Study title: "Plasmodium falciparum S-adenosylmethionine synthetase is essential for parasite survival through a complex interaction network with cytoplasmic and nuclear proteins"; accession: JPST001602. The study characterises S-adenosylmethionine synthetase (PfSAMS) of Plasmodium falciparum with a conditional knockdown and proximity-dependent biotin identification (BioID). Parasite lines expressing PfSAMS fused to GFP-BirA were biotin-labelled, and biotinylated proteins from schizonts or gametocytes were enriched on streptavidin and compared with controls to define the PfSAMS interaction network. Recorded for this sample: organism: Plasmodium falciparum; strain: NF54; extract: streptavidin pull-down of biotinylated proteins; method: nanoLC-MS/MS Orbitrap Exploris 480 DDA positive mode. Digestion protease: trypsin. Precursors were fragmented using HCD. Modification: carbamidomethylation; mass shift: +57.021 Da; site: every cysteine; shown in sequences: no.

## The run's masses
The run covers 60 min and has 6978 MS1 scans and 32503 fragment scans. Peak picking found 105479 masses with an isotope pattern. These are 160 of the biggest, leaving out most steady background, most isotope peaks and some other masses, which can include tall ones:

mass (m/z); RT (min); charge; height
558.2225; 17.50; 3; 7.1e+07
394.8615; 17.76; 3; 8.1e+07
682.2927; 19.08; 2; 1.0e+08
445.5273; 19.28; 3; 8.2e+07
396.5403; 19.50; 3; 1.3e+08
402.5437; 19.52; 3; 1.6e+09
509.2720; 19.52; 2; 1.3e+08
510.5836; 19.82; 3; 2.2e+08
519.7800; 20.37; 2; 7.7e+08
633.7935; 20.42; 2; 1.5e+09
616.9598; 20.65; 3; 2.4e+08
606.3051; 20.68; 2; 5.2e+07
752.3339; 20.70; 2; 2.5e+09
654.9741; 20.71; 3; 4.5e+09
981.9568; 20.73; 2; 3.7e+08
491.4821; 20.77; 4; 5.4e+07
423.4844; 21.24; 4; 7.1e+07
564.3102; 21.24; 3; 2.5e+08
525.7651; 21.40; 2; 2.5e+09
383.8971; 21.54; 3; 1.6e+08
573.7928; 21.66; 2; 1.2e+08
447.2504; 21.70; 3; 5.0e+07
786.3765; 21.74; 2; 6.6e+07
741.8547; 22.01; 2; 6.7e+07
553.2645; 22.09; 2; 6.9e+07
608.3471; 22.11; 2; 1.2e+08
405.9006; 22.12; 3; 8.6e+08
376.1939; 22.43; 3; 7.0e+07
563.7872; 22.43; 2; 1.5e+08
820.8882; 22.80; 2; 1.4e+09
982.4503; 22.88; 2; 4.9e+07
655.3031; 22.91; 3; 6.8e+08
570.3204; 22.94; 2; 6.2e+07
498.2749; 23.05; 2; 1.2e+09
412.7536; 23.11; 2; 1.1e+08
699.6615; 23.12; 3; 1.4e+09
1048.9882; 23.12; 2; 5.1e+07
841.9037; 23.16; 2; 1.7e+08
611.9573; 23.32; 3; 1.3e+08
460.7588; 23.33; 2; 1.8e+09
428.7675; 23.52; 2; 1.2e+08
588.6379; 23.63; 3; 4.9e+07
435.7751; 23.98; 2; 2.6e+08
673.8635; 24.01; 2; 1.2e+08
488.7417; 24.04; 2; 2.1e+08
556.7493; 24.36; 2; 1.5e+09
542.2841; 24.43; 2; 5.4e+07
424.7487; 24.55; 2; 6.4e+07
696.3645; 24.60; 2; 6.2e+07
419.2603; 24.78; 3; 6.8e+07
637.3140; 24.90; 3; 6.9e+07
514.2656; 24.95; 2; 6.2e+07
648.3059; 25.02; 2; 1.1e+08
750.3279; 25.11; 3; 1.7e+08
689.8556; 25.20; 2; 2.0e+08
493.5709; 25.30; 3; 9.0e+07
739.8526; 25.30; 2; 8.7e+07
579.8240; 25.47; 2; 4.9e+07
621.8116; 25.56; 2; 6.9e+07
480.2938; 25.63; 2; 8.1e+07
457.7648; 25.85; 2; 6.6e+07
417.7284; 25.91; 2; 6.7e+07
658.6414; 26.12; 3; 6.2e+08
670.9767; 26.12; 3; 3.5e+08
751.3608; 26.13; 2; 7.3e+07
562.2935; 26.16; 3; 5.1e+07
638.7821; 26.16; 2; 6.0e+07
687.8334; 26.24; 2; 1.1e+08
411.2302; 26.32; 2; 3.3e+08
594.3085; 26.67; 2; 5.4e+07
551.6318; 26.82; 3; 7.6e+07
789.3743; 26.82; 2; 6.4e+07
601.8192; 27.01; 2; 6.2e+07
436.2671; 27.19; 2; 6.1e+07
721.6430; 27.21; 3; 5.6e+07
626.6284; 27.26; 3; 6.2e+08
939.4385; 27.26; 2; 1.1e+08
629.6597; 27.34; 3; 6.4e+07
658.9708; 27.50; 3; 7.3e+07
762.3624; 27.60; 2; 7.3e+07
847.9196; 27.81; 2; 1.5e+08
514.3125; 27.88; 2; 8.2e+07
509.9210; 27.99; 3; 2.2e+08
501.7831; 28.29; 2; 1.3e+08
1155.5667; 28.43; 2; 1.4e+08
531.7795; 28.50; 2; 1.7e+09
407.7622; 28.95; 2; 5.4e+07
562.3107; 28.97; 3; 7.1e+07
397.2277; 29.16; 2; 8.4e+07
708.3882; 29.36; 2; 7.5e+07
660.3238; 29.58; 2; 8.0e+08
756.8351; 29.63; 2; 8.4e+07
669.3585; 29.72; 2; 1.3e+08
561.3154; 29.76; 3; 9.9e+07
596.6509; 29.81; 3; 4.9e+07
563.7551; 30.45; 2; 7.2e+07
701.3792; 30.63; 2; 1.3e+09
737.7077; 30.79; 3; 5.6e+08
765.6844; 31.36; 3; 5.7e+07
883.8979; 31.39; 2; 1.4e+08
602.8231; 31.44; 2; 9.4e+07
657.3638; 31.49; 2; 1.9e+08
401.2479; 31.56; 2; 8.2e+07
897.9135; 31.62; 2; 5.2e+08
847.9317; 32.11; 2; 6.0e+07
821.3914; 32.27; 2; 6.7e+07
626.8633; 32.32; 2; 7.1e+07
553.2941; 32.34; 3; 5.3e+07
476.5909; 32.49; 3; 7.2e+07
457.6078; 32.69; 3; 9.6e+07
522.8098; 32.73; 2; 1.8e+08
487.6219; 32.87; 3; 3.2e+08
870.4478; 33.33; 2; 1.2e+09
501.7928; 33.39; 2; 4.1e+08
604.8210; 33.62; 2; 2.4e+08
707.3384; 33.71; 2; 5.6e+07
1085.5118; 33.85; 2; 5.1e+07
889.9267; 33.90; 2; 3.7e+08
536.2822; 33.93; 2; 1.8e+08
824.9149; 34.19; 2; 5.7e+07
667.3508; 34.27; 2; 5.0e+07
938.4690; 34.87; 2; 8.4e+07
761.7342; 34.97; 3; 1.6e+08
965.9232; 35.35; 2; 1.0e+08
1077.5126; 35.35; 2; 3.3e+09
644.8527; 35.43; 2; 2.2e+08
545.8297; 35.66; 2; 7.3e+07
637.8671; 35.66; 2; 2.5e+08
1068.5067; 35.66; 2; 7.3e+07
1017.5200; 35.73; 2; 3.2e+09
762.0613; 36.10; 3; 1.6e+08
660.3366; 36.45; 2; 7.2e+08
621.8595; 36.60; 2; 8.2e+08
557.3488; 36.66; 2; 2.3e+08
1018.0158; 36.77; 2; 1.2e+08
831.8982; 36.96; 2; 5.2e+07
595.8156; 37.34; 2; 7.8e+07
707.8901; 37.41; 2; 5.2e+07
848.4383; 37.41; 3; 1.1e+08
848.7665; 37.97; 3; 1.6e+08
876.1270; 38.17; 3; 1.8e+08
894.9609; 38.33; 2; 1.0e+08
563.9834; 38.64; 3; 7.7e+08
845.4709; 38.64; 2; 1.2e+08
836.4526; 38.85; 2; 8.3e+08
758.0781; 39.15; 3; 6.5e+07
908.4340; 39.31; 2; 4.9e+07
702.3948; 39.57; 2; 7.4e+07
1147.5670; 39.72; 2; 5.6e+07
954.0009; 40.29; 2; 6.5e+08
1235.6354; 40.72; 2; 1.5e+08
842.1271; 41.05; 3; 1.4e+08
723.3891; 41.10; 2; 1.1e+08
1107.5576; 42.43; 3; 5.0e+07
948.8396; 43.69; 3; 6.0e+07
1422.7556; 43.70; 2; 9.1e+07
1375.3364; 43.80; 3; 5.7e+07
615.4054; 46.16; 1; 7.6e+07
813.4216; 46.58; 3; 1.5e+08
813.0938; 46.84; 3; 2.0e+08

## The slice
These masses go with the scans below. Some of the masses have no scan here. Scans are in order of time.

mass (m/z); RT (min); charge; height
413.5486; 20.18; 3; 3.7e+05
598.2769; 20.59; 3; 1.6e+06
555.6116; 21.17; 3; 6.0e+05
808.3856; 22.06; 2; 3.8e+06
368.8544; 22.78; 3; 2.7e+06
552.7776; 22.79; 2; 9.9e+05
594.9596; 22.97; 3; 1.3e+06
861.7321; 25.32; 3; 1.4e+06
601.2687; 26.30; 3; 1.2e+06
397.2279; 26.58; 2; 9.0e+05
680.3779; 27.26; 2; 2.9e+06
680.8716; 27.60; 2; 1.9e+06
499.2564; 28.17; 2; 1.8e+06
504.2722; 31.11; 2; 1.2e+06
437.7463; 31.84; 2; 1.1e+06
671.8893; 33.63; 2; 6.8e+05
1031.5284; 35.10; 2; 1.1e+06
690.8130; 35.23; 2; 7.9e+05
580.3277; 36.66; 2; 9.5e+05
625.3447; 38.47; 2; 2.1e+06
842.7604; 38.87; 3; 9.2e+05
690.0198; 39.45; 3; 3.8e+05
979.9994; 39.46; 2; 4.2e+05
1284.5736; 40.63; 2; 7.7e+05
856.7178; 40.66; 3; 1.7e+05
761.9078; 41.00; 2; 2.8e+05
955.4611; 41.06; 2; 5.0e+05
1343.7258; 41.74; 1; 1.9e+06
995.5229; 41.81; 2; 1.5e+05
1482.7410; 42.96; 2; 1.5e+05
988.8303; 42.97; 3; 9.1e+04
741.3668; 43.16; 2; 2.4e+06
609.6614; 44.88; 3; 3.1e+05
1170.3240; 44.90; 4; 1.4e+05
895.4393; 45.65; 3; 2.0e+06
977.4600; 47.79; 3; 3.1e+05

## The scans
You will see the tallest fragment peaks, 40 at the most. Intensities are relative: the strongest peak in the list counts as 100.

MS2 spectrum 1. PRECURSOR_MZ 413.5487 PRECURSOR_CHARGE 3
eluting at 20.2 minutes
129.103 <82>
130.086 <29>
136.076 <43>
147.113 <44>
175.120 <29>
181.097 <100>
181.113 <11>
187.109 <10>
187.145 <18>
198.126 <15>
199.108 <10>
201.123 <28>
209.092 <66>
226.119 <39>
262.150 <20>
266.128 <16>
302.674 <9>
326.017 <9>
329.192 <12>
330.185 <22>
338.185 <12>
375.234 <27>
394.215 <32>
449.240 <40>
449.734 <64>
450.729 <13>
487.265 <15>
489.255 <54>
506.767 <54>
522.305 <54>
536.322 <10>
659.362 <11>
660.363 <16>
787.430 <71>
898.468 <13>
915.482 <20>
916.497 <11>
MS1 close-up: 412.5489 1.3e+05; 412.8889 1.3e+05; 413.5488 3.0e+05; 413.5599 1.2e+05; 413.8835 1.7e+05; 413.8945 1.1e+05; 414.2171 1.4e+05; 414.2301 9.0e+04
ID: EPPQGAHFLSR
Chance of being right: 99%
Peak identities:
- 175.120: y1
- 198.126: int(PQ-CO)
- 199.108: a2
- 201.123: int(LS)
- 209.092: b2-H2O
- 226.119: int(PQ)
- 262.150: y2
- 266.128: int(GAH)
- 330.185: y5^2
- 338.185: y9^3
- 375.234: y3
- 394.215: y7^2
- 449.240: y8-H2O^2
- 449.734: y8-NH3^2
- 489.255: b9^2
- 506.767: y9^2
- 522.305: y4
- 659.362: y5
- 787.430: y7
- 898.468: y8-NH3
- 915.482: y8

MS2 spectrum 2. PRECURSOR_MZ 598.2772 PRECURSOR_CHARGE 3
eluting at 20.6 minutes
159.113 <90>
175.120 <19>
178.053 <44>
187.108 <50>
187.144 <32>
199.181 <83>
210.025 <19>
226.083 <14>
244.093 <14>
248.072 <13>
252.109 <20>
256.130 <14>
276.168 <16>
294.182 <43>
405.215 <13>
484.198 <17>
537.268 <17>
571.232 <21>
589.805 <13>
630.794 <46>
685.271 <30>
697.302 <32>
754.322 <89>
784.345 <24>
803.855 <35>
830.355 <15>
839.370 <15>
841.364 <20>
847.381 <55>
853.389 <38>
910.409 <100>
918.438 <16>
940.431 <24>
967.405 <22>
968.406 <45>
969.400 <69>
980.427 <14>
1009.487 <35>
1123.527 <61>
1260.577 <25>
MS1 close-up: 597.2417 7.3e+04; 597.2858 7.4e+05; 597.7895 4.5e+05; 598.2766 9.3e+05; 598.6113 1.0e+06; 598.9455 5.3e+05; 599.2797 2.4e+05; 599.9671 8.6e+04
ID: VSSCVHNVGVGCNEFK
Chance of being right: 99%
Peak identities:
- 159.113: a2
- 187.108: b2
- 226.083: int(NE-H2O)
- 244.093: int(NE)
- 248.072: int(SC)
- 252.109: int(HN)
- 256.130: b3-H2O
- 294.182: y2
- 405.215: y3-H2O
- 484.198: int(SCVH)
- 537.268: y4
- 630.794: y11^2
- 697.302: y5
- 754.322: y6
- 784.345: b7
- 803.855: y14^2
- 847.381: y15^2
- 853.389: y7
- 910.409: y8
- 940.431: b9
- 1009.487: y9
- 1123.527: y10
- 1260.577: y11

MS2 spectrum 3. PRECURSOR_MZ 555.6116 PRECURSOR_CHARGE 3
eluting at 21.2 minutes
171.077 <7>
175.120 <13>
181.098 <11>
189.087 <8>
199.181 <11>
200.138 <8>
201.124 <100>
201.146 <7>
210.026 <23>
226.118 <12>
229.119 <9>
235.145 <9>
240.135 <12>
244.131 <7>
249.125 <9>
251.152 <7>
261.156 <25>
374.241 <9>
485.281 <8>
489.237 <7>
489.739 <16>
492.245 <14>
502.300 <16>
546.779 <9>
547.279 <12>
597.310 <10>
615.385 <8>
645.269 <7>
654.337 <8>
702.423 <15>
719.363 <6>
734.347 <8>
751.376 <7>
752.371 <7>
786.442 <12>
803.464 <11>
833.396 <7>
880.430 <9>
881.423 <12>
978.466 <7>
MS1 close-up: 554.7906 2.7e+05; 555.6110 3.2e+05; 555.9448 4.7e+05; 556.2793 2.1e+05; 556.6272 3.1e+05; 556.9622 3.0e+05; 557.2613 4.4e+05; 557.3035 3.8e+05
ID: DIEKDTCTSIQINK
Chance of being right: 99%
Peak identities:
- 171.077: int(TS-H2O)
- 189.087: int(TS)
- 201.124: a2
- 229.119: b2
- 244.131: y2-NH3
- 261.156: y2
- 374.241: y3
- 502.300: y4
- 615.385: y5
- 654.337: y11^2
- 702.423: y6
- 786.442: y7-NH3
- 803.464: y7

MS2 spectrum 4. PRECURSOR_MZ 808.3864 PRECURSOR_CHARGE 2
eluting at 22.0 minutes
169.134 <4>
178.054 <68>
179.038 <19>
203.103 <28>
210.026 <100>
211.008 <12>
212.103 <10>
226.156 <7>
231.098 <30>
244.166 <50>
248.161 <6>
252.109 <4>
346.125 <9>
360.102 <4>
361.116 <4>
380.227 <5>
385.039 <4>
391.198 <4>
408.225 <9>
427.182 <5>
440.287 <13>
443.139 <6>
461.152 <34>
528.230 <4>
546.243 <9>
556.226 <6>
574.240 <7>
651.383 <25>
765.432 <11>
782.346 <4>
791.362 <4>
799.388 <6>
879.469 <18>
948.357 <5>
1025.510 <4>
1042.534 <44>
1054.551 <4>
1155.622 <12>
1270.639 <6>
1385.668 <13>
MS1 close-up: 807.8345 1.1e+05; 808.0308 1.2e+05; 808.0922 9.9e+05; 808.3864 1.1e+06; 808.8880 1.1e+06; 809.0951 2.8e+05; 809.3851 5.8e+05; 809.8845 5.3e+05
ID: TEDDIYNNPNPVPK
Chance of being right: 99%
Peak identities:
- 203.103: a2
- 212.103: int(NP)
- 226.156: y2-H2O
- 231.098: b2
- 244.166: y2
- 346.125: b3
- 360.102: int(EDD)
- 391.198: int(IYN)
- 408.225: int(PNPV)
- 440.287: y4
- 443.139: b4-H2O
- 461.152: b4
- 546.243: a5
- 556.226: b5-H2O
- 574.240: b5
- 651.383: y6
- 765.432: y7
- 879.469: y8
- 948.357: b8-NH3
- 1025.510: y9-NH3
- 1042.534: y9
- 1155.622: y10
- 1270.639: y11
- 1385.668: y12

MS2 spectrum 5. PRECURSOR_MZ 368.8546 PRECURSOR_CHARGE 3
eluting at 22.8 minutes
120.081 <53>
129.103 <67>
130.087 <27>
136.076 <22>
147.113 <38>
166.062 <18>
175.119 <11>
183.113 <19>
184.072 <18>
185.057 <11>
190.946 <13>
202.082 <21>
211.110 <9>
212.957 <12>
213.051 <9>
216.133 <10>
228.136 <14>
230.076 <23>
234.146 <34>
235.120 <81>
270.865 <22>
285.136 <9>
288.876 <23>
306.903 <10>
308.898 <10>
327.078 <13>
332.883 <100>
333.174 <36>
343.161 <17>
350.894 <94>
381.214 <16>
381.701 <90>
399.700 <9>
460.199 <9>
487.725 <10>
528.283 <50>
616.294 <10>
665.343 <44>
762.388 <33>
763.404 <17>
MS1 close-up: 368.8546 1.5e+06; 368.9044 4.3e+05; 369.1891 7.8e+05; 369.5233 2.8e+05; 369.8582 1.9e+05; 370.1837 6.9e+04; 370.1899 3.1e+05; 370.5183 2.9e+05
ID: LNDPHFFSK
Chance of being right: 99%
Peak identities:
- 120.081: Imm-F
- 129.103: y1-H2O
- 130.087: y1-NH3
- 147.113: y1
- 202.082: int(ND-CO)
- 211.110: b2-NH3
- 216.133: y2-H2O
- 228.136: b2
- 230.076: int(ND)
- 234.146: y2
- 235.120: int(PH)
- 285.136: int(HF)
- 333.174: y5^2
- 343.161: b3
- 381.214: y3
- 381.701: y6^2
- 487.725: y8-NH3^2
- 528.283: y4
- 665.343: y5
- 762.388: y6

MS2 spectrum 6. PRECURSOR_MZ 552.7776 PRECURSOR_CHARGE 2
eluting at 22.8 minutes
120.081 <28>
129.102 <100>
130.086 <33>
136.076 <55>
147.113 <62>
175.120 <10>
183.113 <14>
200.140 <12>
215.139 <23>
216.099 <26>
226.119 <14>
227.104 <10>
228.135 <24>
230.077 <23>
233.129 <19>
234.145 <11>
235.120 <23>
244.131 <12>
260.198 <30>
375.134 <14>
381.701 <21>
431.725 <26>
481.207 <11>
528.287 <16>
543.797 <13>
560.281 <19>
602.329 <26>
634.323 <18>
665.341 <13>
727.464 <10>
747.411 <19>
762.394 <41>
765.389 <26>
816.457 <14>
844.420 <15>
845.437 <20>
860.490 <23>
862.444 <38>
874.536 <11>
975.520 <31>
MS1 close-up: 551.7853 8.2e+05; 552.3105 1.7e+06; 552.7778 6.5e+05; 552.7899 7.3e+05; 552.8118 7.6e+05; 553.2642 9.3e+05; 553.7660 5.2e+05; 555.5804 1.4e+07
Same neutral mass as scan 5, at another charge and at about the same time. The peaks in common include that scan's b2, y1, y2, y4, y5, y6 and y6^2.
ID: LNDPHFFSK
Chance of being right: 99%
Peak identities:
- 120.081: Imm-F
- 129.102: y1-H2O
- 130.086: y1-NH3
- 147.113: y1
- 200.140: a2
- 228.135: b2
- 234.145: y2
- 381.701: y6^2
- 528.287: y4
- 665.341: y5
- 762.394: y6

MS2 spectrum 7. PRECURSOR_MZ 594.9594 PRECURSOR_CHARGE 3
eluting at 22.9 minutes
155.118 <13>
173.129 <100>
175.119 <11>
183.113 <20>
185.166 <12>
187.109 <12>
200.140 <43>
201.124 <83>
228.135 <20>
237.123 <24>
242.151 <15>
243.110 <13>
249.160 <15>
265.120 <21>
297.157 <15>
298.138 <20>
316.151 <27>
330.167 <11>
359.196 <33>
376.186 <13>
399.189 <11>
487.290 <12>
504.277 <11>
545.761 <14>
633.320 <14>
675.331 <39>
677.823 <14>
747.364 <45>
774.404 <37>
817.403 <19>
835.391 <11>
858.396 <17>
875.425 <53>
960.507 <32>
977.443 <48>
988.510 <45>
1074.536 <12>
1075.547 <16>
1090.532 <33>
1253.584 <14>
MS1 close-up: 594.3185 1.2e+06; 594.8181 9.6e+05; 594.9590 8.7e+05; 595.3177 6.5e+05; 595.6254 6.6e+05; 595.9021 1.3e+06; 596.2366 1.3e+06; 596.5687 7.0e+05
ID: LSDITYICNSEKPDK
Chance of being right: 99%
Peak identities:
- 173.129: a2
- 183.113: b2-H2O
- 201.124: b2
- 237.123: int(TY-CO)
- 265.120: int(TY)
- 298.138: b3-H2O
- 316.151: b3
- 330.167: int(DIT)
- 359.196: y3
- 487.290: y4
- 545.761: y9^2
- 675.331: b6-H2O
- 677.823: y11^2
- 817.403: y7
- 835.391: y14^2
- 977.443: y8
- 1090.532: y9
- 1253.584: y10

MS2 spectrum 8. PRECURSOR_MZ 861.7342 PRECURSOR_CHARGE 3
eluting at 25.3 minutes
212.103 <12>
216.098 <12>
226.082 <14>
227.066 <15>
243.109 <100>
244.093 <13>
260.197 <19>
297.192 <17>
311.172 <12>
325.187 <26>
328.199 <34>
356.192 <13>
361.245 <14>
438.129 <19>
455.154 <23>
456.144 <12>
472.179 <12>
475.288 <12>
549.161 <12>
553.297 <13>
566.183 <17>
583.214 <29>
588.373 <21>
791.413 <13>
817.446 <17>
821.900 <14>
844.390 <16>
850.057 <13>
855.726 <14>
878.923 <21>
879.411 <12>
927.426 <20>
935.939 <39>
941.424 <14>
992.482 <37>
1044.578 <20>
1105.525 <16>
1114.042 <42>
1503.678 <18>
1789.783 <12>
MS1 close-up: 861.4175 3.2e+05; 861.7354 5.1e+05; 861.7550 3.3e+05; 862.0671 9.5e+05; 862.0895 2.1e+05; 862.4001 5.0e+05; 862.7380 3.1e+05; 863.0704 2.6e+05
ID: QDNNQLNNSMENHNINDLNTLK
Chance of being right: 99%
Peak identities:
- 216.098: a2
- 226.082: b2-H2O
- 227.066: b2-NH3
- 243.109: int(NQ)
- 244.093: b2
- 260.197: y2
- 356.192: int(NQL)
- 361.245: y3
- 455.154: b4-NH3
- 472.179: b4
- 475.288: y4
- 583.214: b5-NH3
- 588.373: y5
- 817.446: y7
- 821.900: y14^2
- 855.726: p-H2O^3
- 878.923: y15^2
- 927.426: y16-NH3^2
- 935.939: y16^2
- 941.424: b8
- 992.482: y17^2
- 1044.578: y9

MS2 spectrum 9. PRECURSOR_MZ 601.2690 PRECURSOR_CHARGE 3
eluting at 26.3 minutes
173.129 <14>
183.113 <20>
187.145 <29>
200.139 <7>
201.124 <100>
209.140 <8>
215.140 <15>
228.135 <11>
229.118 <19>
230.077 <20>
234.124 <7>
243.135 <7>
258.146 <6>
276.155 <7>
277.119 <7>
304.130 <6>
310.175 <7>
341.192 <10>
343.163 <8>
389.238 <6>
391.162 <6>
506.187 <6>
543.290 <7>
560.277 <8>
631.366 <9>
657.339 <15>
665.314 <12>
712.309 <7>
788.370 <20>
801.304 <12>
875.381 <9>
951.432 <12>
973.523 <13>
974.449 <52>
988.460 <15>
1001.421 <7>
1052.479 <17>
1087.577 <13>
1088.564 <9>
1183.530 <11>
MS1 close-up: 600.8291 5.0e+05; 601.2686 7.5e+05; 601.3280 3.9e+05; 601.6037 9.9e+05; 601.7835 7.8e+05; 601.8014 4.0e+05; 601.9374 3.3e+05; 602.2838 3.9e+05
ID: IDNFEMTYMNTTHGK
Chance of being right: 99%
Peak identities:
- 201.124: a2
- 229.118: b2
- 341.192: y3
- 343.163: b3
- 391.162: int(NFE)
- 506.187: int(DNFE)
- 543.290: y5
- 657.339: y6
- 788.370: y7
- 951.432: y8
- 1052.479: y9
- 1183.530: y10

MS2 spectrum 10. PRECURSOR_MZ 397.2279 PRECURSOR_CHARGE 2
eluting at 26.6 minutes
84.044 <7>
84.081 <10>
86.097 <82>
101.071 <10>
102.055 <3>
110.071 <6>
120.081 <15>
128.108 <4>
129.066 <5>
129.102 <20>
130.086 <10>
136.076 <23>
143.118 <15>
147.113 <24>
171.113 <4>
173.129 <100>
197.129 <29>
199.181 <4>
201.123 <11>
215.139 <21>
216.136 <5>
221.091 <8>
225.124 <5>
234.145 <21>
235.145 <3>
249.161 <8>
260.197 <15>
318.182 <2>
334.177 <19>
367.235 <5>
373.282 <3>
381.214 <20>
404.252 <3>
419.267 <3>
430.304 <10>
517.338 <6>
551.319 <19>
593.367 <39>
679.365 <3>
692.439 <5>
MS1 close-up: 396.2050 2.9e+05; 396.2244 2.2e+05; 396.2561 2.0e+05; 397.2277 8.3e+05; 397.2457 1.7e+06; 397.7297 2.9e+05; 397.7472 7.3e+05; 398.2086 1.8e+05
ID: EIGIFSK
Chance of being right: 98%
Peak identities:
- 84.044: Imm-E-H2O
- 84.081: Imm-K-NH3
- 86.097: Imm-L/I
- 102.055: a1
- 120.081: Imm-F
- 129.102: y1-H2O
- 130.086: y1-NH3
- 147.113: y1
- 215.139: a2
- 216.136: y2-H2O
- 225.124: b2-H2O
- 234.145: y2
- 318.182: int(GIF)
- 381.214: y3
- 551.319: y5

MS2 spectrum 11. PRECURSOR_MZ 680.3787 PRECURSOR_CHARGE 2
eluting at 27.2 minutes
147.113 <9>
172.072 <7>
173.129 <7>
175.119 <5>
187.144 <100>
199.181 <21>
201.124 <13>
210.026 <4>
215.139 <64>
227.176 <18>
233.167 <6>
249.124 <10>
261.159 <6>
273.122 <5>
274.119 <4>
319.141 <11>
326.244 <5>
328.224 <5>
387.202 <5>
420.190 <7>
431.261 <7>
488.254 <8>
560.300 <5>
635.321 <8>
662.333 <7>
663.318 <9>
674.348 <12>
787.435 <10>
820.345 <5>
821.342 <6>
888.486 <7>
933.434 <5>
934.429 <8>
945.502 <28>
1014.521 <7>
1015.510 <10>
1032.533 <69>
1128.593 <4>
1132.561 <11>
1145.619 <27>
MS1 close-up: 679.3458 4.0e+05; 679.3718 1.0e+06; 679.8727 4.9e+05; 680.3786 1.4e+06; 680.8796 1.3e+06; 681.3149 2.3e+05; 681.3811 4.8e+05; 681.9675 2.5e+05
ID: TLISGTLNENGIK
Chance of being right: 99%
Peak identities:
- 147.113: y1
- 172.072: int(NG)
- 173.129: int(IS-CO)
- 187.144: a2
- 199.181: int(LI-CO)
- 201.124: int(IS)
- 215.139: b2
- 227.176: int(LI)
- 328.224: b3
- 431.261: y4
- 560.300: y5
- 674.348: y6
- 787.435: y7
- 888.486: y8
- 945.502: y9
- 1014.521: y10-H2O
- 1015.510: y10-NH3
- 1032.533: y10
- 1128.593: y11-NH3
- 1145.619: y11

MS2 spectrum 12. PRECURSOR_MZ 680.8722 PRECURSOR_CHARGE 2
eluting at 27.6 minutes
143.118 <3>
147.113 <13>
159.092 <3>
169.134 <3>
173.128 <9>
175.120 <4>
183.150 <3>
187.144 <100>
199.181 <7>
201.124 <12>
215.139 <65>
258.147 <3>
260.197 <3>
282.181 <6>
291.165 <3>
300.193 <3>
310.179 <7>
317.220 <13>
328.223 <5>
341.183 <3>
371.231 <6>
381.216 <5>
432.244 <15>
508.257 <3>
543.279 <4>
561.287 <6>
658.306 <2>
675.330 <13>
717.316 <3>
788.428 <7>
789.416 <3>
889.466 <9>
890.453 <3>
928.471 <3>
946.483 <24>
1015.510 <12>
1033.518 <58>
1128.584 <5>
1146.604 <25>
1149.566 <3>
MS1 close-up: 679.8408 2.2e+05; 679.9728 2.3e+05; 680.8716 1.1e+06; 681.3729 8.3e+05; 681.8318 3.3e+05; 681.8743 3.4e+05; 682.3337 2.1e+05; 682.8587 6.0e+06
Compared with scan 11, this peptide measures about 0.99 Da heavier. The peaks in common include that scan's b2, b3 and y1. Moved by the same mass: scan 11's y4 to 432.244, y5 to 561.287, y6 to 675.330, y8 to 889.466, y9 to 946.483.
ID: TLISGTLNEN[Deamidated]GIK
Chance of being right: 99%
Peak identities:
- 147.113: y1
- 173.128: int(IS-CO)
- 187.144: a2
- 201.124: int(IS)
- 215.139: b2
- 258.147: int(ISG)
- 260.197: y2
- 300.193: y3-NH3
- 317.220: y3
- 328.223: b3
- 371.231: int(LISG)
- 432.244: y4
- 508.257: y10-H2O^2
- 543.279: y5-H2O
- 561.287: y5
- 658.306: y6-NH3
- 675.330: y6
- 889.466: y8
- 928.471: y9-H2O
- 946.483: y9
- 1015.510: y10-H2O
- 1033.518: y10
- 1128.584: y11-H2O
- 1146.604: y11

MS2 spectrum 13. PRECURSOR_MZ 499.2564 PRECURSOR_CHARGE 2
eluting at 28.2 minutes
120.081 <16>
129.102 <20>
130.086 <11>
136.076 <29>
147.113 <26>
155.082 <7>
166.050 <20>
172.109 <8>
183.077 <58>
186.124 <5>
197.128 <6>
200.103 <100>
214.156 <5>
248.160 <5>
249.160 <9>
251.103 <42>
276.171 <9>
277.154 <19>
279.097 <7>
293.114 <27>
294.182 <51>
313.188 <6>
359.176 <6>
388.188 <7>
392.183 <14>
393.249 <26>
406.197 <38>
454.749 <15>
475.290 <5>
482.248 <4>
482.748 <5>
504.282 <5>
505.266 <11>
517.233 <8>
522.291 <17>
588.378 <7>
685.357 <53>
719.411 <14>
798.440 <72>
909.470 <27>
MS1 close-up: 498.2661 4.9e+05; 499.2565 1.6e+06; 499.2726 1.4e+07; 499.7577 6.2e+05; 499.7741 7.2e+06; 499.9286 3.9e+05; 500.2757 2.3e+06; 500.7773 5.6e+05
ID: DYMINLTK
Chance of being right: 99%
Peak identities:
- 129.102: y1-H2O
- 130.086: y1-NH3
- 136.076: Imm-Y
- 147.113: y1
- 248.160: y2
- 251.103: a2
- 279.097: b2
- 475.290: y4
- 588.378: y5
- 719.411: y6
Likely interfering peptide: AQIYEVFK/2 at m/z 499.27, with b2 200.103, y2 294.182, b3 313.188, y3 393.249, y4 522.291, y5 685.357, y6 798.440

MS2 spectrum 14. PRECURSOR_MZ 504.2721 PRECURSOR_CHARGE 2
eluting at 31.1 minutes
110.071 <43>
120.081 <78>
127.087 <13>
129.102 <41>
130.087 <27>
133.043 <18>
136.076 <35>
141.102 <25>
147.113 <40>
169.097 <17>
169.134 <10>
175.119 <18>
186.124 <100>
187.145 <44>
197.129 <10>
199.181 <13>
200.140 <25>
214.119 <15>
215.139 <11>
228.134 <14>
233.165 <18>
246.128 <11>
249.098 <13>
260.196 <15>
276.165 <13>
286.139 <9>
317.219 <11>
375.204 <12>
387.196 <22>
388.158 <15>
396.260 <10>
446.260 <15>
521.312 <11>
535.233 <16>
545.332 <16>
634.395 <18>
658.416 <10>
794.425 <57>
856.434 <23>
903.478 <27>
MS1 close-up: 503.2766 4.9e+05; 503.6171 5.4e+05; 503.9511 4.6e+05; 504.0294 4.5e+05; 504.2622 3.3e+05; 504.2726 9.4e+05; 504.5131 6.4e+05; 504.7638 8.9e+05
ID: NVCINFLK
Chance of being right: 99%
Peak identities:
- 120.081: Imm-F
- 129.102: y1-H2O
- 130.087: y1-NH3
- 133.043: Imm-C(cam)
- 147.113: y1
- 186.124: a2
- 214.119: b2
- 260.196: y2
- 375.204: int(INF)
- 521.312: y4
- 535.233: int(CINF)
- 634.395: y5
- 794.425: y6

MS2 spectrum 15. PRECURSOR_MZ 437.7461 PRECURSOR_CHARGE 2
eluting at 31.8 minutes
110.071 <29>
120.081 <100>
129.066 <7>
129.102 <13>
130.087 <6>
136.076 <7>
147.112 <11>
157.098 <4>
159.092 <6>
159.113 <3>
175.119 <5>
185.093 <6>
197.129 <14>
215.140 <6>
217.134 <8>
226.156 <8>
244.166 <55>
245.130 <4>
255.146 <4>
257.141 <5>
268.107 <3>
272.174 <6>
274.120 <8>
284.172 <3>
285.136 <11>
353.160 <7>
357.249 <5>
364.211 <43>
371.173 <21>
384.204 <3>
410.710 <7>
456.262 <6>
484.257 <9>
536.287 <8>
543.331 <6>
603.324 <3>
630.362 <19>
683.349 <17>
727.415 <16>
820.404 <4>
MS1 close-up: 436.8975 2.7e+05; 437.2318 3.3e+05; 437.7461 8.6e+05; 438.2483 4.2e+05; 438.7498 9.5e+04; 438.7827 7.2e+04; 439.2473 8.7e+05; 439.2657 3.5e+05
ID: FPSWIPK
Chance of being right: 99%
Peak identities:
- 120.081: Imm-F
- 129.102: y1-H2O
- 130.087: y1-NH3
- 147.112: y1
- 157.098: int(PS-CO)
- 159.092: Imm-W
- 185.093: int(PS)
- 217.134: a2
- 226.156: y2-H2O
- 244.166: y2
- 245.130: b2
- 274.120: int(SW)
- 353.160: int(PSW-H2O)
- 357.249: y3
- 364.211: y6^2
- 371.173: int(PSW)
- 484.257: int(PSWI)
- 543.331: y4
- 630.362: y5
- 727.415: y6

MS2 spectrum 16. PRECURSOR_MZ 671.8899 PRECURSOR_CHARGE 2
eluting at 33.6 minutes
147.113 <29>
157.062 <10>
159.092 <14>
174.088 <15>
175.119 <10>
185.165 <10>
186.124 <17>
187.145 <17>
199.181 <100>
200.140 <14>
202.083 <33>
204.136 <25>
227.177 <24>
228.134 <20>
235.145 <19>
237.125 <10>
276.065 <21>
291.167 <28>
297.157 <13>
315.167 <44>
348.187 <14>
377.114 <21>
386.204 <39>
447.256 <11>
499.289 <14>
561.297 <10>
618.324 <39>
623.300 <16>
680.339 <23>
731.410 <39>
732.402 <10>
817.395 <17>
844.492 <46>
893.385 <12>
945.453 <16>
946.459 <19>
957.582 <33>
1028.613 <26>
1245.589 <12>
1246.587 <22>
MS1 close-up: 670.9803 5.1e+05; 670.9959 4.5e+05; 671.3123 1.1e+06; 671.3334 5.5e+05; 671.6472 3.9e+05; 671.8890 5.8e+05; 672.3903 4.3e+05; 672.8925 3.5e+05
ID: NSLAIIIGNVGSGK
Chance of being right: 99%
Peak identities:
- 147.113: y1
- 174.088: a2
- 186.124: y2-H2O
- 199.181: int(II-CO)
- 202.083: b2
- 204.136: y2
- 227.177: int(II)
- 291.167: y3
- 297.157: b3-H2O
- 315.167: b3
- 348.187: y4
- 386.204: b4
- 447.256: y5
- 499.289: b5
- 561.297: y6
- 618.324: y7
- 731.410: y8
- 844.492: y9
- 957.582: y10
- 1028.613: y11

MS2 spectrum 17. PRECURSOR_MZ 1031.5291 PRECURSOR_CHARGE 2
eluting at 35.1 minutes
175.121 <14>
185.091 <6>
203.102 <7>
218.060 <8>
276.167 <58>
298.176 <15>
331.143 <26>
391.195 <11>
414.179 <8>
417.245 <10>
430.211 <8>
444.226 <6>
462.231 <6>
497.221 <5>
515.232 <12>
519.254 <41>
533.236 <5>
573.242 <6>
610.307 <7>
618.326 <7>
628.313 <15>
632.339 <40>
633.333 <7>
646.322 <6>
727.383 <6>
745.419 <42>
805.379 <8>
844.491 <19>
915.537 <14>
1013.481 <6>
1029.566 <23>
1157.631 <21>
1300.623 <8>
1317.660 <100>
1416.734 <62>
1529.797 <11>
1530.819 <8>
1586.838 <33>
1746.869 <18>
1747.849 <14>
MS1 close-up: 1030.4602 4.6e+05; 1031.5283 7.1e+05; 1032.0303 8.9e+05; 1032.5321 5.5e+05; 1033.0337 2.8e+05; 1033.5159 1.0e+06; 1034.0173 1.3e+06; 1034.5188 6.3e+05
ID: TTICGLVCQNAVILGADTR
Chance of being right: 99%
Peak identities:
- 175.121: y1
- 185.091: b2-H2O
- 203.102: b2
- 218.060: int(CG)
- 276.167: y2
- 298.176: b3-H2O
- 331.143: int(ICG)
- 391.195: y3
- 430.211: int(CGLV)
- 444.226: y4-H2O
- 462.231: y4
- 515.232: b5-H2O
- 519.254: y5
- 533.236: b5
- 618.326: a6
- 628.313: b6-H2O
- 632.339: y6
- 646.322: b6
- 727.383: b7-H2O
- 745.419: y7
- 844.491: y8
- 915.537: y9
- 1029.566: y10
- 1157.631: y11
- 1300.623: b12-NH3
- 1317.660: y12
- 1416.734: y13
- 1529.797: y14
- 1586.838: y15
- 1746.869: y16

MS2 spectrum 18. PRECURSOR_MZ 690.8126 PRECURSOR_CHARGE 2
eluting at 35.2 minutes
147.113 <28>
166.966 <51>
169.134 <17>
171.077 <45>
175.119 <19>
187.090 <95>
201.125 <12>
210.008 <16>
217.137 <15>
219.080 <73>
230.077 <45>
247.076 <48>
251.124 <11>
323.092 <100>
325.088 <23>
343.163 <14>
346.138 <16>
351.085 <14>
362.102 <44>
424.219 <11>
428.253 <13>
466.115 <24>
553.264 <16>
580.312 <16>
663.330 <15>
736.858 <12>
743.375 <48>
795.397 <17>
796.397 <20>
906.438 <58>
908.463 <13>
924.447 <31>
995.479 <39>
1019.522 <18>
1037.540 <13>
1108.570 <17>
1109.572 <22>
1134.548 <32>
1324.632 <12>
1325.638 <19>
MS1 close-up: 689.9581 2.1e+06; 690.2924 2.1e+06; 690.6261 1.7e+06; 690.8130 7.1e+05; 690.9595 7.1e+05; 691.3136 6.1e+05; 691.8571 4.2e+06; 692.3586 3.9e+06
ID: DMDLYYYIER
Chance of being right: 99%
Peak identities:
- 175.119: y1
- 219.080: a2
- 247.076: b2
- 362.102: b3
- 580.312: y4
- 743.375: y5
- 906.438: y6
- 1019.522: y7
- 1134.548: y8

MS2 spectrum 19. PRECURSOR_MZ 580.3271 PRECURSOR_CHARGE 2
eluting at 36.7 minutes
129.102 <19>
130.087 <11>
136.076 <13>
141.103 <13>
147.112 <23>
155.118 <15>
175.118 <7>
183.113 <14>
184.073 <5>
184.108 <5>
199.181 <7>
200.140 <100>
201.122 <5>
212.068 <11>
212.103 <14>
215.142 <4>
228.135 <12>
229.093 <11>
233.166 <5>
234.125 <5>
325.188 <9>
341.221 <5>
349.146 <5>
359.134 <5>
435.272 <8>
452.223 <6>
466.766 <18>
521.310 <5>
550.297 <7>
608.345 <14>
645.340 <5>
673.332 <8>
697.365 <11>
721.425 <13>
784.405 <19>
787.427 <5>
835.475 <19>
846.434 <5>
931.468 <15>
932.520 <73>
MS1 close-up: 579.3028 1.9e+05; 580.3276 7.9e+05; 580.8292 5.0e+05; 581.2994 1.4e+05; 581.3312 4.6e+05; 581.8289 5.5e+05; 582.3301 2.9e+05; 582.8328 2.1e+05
ID: NIPNLSNFLK
Chance of being right: 99%
Peak identities:
- 129.102: y1-H2O
- 130.087: y1-NH3
- 147.112: y1
- 184.108: int(PN-CO)
- 200.140: a2
- 212.103: int(PN)
- 228.135: b2
- 325.188: b3
- 466.766: y8^2
- 521.310: y4
- 608.345: y5
- 673.332: int(PNLSNF)
- 721.425: y6
- 835.475: y7
- 932.520: y8
Likely interfering peptide: NNFSFDFLR/2 at m/z 580.28, with y1 175.118, b2 229.093, y3 435.272, y4 550.297, y5 697.365, y6 784.405, y7 931.468

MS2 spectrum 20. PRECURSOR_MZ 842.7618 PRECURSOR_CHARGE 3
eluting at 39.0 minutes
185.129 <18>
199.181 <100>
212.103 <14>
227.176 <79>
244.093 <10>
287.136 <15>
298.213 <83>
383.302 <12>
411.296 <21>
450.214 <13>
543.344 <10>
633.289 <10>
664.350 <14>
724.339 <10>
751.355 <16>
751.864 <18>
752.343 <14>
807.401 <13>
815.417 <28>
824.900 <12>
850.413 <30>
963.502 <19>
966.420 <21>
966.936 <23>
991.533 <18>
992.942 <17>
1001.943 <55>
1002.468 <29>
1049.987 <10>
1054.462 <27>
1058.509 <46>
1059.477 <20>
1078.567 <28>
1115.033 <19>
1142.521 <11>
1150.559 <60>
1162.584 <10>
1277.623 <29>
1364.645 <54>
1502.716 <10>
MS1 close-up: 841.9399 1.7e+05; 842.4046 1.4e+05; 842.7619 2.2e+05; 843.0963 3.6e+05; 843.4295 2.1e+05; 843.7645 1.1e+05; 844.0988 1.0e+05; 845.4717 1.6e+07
ID: unassigned

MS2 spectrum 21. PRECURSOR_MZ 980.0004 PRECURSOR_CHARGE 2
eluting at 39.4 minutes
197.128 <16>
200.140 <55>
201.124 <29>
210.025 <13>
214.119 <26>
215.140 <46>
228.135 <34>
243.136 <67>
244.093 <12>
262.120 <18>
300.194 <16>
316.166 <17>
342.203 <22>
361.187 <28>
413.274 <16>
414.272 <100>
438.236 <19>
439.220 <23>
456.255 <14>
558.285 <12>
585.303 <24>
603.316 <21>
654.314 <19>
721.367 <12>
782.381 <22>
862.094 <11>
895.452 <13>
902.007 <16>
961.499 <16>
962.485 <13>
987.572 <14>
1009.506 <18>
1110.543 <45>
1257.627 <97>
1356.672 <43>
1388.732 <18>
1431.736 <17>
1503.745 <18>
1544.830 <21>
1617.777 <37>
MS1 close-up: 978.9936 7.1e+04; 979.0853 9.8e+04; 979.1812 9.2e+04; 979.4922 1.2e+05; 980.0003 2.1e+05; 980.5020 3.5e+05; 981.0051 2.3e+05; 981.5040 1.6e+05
ID: ELVNFVFTNIQNTYEK
Chance of being right: 99%
Peak identities:
- 200.140: int(NI-CO)
- 214.119: int(VN)
- 215.140: a2
- 228.135: int(NI)
- 243.136: b2
- 262.120: int(NF)
- 342.203: b3
- 361.187: int(VNF)
- 438.236: b4-H2O
- 439.220: y3
- 585.303: b5-H2O
- 603.316: b5
- 654.314: y5
- 782.381: y6
- 895.452: y7
- 1009.506: y8
- 1110.543: y9
- 1257.627: y10
- 1356.672: y11
- 1503.745: y12
- 1617.777: y13

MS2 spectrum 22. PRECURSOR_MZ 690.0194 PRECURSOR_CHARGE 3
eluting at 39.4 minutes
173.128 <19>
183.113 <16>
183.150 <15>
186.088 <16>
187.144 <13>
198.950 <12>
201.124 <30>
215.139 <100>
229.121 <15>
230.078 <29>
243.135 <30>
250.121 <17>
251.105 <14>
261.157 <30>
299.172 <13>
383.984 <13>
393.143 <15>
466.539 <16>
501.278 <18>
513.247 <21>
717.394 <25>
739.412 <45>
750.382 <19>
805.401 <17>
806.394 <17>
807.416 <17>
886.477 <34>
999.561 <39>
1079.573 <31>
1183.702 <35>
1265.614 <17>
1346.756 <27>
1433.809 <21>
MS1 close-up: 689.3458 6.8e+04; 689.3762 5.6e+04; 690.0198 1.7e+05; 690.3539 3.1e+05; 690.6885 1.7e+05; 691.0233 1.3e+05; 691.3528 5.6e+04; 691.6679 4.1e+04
ID: LEDNYSYAIIFHDIINK
Chance of being right: 99%
Peak identities:
- 201.124: int(DI-CO)
- 215.139: a2
- 229.121: int(DI)
- 230.078: int(DN)
- 243.135: b2
- 251.105: int(YS)
- 261.157: y2
- 393.143: int(DNY)
- 513.247: int(IFHD)
- 717.394: y12^2
- 739.412: y6
- 886.477: y7
- 999.561: y8
- 1183.702: y10
- 1346.756: y11

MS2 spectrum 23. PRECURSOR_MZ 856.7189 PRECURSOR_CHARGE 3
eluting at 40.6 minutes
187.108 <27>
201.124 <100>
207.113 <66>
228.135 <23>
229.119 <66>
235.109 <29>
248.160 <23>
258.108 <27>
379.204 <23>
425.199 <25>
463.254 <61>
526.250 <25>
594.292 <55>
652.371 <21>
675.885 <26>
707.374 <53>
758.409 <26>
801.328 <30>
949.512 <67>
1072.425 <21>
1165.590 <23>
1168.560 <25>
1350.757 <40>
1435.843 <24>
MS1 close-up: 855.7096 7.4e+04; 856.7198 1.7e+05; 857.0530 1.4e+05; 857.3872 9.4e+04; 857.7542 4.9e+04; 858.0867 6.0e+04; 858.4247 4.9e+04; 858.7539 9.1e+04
ID: DLDDENVGDVSMDDVELIMSQTK
Chance of being right: 90%
Peak identities:
- 187.108: int(VS)
- 201.124: a2
- 229.119: b2
- 248.160: y2
- 463.254: y4
- 594.292: y5
- 707.374: y6
- 801.328: b7
- 949.512: y8
- 1072.425: b10

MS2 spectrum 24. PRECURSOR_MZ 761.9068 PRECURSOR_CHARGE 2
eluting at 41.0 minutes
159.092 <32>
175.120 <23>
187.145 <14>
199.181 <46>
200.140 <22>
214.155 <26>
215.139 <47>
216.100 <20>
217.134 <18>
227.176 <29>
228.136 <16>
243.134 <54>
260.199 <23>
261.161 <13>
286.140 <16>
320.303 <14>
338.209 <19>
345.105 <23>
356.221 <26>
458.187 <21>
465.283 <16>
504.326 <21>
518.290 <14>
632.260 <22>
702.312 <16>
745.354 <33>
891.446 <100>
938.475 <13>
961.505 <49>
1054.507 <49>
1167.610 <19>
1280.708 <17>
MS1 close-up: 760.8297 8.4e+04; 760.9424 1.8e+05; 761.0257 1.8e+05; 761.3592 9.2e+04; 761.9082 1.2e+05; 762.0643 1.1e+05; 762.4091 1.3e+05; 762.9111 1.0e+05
ID: ELLLYPFEEELK
Chance of being right: 99%
Peak identities:
- 199.181: int(LL-CO)
- 215.139: a2
- 227.176: int(LL)
- 243.134: b2
- 260.199: y2
- 338.209: b3-H2O
- 356.221: b3
- 518.290: y4
- 632.260: int(PFEEE)
- 891.446: y7
- 1054.507: y8
- 1167.610: y9
- 1280.708: y10

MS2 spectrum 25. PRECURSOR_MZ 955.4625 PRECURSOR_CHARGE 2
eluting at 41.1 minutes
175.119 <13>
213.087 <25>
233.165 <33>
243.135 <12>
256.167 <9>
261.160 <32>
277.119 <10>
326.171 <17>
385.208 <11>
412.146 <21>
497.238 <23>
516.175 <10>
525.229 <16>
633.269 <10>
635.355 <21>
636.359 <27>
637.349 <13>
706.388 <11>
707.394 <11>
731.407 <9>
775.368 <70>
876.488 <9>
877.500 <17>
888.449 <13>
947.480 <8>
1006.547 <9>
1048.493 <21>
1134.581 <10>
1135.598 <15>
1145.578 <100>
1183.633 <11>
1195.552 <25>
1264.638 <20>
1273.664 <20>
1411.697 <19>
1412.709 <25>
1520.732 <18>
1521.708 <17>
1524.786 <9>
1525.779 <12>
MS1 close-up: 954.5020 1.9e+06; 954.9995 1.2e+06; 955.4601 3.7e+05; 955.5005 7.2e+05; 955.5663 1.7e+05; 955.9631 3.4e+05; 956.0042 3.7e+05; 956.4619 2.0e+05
ID: IFEPDIFCIPCEEIK
Chance of being right: 90%
Peak identities:
- 233.165: a2
- 261.160: b2
- 326.171: int(PDI)
- 516.175: int(PCEE)
- 633.269: int(PDIFC)
- 775.368: y6
- 888.449: y7
- 1048.493: y8
- 1195.552: y9
- 1520.732: y12
Likely interfering peptide: AALELFEQEGLAPYLSR/2 at m/z 954.00, with y1 175.119, b3 256.167, b4 385.208, y5 635.355, y6 706.388

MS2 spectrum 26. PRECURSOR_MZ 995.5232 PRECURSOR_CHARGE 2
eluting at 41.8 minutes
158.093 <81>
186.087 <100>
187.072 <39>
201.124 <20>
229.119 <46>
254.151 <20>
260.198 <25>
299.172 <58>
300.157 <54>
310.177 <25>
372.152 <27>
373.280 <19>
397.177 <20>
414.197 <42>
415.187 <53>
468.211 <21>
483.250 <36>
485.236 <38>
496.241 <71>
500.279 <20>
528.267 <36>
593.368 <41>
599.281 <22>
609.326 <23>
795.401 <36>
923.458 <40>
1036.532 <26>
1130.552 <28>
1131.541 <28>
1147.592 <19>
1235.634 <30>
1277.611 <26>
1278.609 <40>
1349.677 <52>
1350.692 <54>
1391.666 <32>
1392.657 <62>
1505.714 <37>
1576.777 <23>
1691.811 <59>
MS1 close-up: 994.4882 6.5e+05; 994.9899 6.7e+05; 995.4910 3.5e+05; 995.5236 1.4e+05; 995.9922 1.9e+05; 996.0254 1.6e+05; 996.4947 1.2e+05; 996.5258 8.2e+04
ID: GEIDLLNAQIQWIGEYK
Chance of being right: 99%
Peak identities:
- 187.072: b2
- 300.157: b3
- 310.177: y2
- 397.177: b4-H2O
- 415.187: b4
- 496.241: y4
- 528.267: b5
- 609.326: y5
- 795.401: y6
- 923.458: y7
- 1036.532: y8
- 1147.592: y9-NH3
- 1235.634: y10
- 1349.677: y11
- 1350.692: y11+i
Likely interfering peptide: NAIDALNFCNFDGYILK/2 at m/z 994.49, with b2 186.087, y2 260.198, b3 299.172, y3 373.280, b4 414.197, b5 485.236, y5 593.368

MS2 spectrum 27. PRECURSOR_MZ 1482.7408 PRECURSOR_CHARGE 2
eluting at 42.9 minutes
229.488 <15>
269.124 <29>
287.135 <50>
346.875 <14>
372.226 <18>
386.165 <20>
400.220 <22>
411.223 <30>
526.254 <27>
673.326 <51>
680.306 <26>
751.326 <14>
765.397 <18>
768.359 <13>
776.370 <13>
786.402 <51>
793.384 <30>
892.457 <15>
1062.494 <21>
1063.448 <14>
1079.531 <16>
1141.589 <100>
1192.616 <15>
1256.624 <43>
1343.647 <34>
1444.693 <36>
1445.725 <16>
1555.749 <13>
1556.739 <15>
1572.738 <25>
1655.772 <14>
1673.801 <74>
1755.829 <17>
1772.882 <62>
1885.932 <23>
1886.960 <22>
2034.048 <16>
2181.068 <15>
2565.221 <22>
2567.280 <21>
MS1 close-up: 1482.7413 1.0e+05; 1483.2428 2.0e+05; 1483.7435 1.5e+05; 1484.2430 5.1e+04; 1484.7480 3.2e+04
ID: ATNLPSNSFFIVTQTSN[Deamidated]GNALLFDYTK
Chance of being right: 98%
Peak identities:
- 269.124: b3-H2O
- 287.135: b3
- 372.226: a4
- 386.165: int(PSNS)
- 400.220: b4
- 411.223: y3
- 526.254: y4
- 673.326: y5
- 680.306: int(PSNSFF)
- 768.359: b8-NH3
- 786.402: y6
- 1062.494: b10-NH3
- 1079.531: b10
- 1141.589: y10
- 1192.616: b11
- 1256.624: y11
- 1343.647: y12
- 1444.693: y13
- 1555.749: y14-NH3
- 1556.739: y14-NH3+i
- 1572.738: y14
- 1655.772: y15-H2O
- 1673.801: y15
- 1755.829: y16-NH3
- 1772.882: y16
- 1885.932: y17
- 2565.221: y23

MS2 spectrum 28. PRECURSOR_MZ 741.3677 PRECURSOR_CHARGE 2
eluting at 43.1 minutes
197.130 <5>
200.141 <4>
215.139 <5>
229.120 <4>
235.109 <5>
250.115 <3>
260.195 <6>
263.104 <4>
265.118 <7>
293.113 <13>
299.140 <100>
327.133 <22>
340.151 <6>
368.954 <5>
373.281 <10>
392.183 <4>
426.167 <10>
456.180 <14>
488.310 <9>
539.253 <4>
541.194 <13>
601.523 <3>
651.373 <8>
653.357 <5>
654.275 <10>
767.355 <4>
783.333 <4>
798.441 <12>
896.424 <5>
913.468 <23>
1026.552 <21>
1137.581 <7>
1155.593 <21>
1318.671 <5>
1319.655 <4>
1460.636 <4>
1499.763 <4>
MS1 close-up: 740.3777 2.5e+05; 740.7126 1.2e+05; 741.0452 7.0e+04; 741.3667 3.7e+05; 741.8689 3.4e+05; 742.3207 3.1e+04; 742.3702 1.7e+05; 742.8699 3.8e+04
ID: YYEIDFYDLLK
Chance of being right: 99%
Peak identities:
- 229.120: int(ID)
- 235.109: int(DF-CO)
- 260.195: y2
- 263.104: int(DF)
- 265.118: int(YE-CO)
- 293.113: int(YE)
- 299.140: a2
- 327.133: b2
- 373.281: y3
- 392.183: int(YDL)
- 426.167: int(DFY)
- 456.180: b3
- 488.310: y4
- 539.253: int(IDFY)
- 541.194: int(DFYD)
- 651.373: y5
- 798.441: y6
- 913.468: y7
- 1026.552: y8
- 1137.581: y9-H2O
- 1155.593: y9
- 1318.671: y10

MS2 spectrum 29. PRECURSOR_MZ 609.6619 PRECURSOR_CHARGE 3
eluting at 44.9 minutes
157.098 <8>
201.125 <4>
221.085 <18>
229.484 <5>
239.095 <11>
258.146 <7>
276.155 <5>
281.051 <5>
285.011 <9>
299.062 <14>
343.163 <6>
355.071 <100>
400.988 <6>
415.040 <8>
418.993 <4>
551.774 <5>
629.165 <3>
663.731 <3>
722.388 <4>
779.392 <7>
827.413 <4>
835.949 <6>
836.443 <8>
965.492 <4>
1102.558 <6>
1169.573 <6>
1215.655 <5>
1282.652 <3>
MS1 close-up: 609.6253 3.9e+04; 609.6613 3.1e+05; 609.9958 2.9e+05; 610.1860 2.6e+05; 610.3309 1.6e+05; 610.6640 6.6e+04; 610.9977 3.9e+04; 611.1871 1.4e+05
ID: GVLDNLLHNSFDLIEK
Chance of being right: 90%
Peak identities:
- 157.098: b2
- 258.146: y2-H2O
- 276.155: y2
- 343.163: int(LDN)
- 551.774: y9^2
- 779.392: y13^2
- 827.413: y14-NH3^2
- 835.949: y14^2
- 965.492: y8
- 1102.558: y9
- 1215.655: y10

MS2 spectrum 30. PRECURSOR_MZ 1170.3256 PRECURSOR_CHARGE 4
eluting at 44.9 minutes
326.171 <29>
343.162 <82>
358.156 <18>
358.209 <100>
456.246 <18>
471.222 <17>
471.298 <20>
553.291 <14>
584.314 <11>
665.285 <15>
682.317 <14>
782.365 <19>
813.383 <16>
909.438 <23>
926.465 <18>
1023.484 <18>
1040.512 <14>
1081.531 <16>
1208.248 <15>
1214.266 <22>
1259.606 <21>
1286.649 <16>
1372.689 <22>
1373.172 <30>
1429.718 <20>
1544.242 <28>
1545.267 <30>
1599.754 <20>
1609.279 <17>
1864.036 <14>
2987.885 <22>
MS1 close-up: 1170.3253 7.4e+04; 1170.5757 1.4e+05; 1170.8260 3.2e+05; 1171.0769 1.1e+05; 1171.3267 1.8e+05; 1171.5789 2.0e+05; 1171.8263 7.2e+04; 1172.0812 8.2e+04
ID: NDIINENINPLDVQNDININEIIEEMKEDSHSYNNIIPNK
Chance of being right: 60%
Peak identities:
- 326.171: int(PLD)
- 343.162: b3
- 358.209: y3
- 456.246: b4
- 471.222: int(INEN)
- 471.298: y4
- 682.317: b6-NH3
- 813.383: b7
- 909.438: b8-NH3
- 926.465: b8
- 1023.484: b9-NH3
- 1040.512: b9
- 1286.649: y11
- 1372.689: y23^2

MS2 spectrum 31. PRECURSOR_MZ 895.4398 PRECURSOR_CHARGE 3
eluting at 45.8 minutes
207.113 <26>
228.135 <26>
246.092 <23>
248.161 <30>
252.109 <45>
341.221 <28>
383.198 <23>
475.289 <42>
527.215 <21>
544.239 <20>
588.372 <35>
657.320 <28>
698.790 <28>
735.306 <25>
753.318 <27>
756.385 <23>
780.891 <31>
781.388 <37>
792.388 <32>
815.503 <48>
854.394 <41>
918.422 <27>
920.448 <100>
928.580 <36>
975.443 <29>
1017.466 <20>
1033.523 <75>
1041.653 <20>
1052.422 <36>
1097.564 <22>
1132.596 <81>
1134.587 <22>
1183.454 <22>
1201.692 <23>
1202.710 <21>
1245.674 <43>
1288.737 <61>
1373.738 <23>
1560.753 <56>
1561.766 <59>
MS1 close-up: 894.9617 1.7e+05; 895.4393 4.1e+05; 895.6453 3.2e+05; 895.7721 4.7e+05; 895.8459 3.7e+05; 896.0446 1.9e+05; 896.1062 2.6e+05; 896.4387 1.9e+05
ID: SFDKDDESQMNVSCLLNILNITK
Chance of being right: 90%
Peak identities:
- 207.113: a2
- 248.161: y2
- 341.221: int(LLN)
- 475.289: y4
- 588.372: y5
- 698.790: b12^2
- 815.503: y7
- 928.580: y8
- 1041.653: y9
- 1052.422: b9
- 1183.454: b10
- 1201.692: y10
- 1288.737: y11
Likely interfering peptide: TGDAAQIVIGAGINMAMR/2 at m/z 894.96, with b6 544.239, b7 657.320, b8 756.385, y7 792.388, y9 920.448, y10 1033.523, y11 1132.596, y13 1373.738

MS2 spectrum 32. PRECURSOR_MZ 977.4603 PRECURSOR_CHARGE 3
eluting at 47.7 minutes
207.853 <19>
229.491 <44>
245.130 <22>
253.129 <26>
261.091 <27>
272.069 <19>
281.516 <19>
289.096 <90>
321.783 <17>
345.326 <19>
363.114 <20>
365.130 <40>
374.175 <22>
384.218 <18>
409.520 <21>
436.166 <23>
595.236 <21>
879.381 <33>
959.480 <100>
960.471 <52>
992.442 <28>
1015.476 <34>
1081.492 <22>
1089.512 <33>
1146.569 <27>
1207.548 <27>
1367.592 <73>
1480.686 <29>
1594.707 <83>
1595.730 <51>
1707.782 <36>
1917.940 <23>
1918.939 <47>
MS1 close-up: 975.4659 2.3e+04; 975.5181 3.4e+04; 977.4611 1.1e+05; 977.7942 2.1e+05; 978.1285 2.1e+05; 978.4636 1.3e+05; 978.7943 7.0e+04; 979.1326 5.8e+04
ID: GFCQFIMEPILNLCQSIMNDDKEK
Chance of being right: 90%
Peak identities:
- 245.130: int(IM)
- 261.091: int(ME)
- 289.096: int(CQ)
- 365.130: b3
- 374.175: int(IME)
- 436.166: int(FCQ)
- 879.381: y7
- 959.480: y16^2
- 1015.476: y17-NH3^2
- 1089.512: y18^2
- 1207.548: y10
- 1367.592: y11
- 1480.686: y12
- 1594.707: y13
- 1707.782: y14
- 1917.940: y16
- 1918.939: y16+i

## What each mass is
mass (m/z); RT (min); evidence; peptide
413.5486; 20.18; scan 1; EPPQGAHFLSR
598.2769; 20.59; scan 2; VSSCVHNVGVGCNEFK
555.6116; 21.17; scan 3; DIEKDTCTSIQINK
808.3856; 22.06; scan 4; TEDDIYNNPNPVPK
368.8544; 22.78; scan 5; LNDPHFFSK
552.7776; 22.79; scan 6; LNDPHFFSK
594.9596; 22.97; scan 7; LSDITYICNSEKPDK
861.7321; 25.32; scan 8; QDNNQLNNSMENHNINDLNTLK
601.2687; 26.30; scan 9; IDNFEMTYMNTTHGK
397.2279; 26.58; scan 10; EIGIFSK
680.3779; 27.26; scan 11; TLISGTLNENGIK
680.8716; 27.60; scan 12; TLISGTLNEN[Deamidated]GIK
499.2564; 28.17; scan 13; DYMINLTK
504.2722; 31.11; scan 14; NVCINFLK
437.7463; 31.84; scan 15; FPSWIPK
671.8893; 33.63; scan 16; NSLAIIIGNVGSGK
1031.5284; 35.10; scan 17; TTICGLVCQNAVILGADTR
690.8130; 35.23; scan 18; DMDLYYYIER
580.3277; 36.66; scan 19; NIPNLSNFLK
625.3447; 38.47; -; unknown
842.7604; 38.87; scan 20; unknown
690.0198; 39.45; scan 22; LEDNYSYAIIFHDIINK
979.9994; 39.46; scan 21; ELVNFVFTNIQNTYEK
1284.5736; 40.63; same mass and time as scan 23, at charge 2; DLDDENVGDVSMDDVELIMSQTK
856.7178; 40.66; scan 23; DLDDENVGDVSMDDVELIMSQTK
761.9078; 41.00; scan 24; ELLLYPFEEELK
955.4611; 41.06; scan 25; IFEPDIFCIPCEEIK
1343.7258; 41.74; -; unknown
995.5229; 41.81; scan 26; GEIDLLNAQIQWIGEYK
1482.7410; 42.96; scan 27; ATNLPSNSFFIVTQTSN[Deamidated]GNALLFDYTK
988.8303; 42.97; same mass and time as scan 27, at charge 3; ATNLPSNSFFIVTQTSN[Deamidated]GNALLFDYTK
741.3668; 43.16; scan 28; YYEIDFYDLLK
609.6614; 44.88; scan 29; GVLDNLLHNSFDLIEK
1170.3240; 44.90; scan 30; NDIINENINPLDVQNDININEIIEEMKEDSHSYNNIIPNK (uncertain)
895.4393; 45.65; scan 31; SFDKDDESQMNVSCLLNILNITK
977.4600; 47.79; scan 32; GFCQFIMEPILNLCQSIMNDDKEK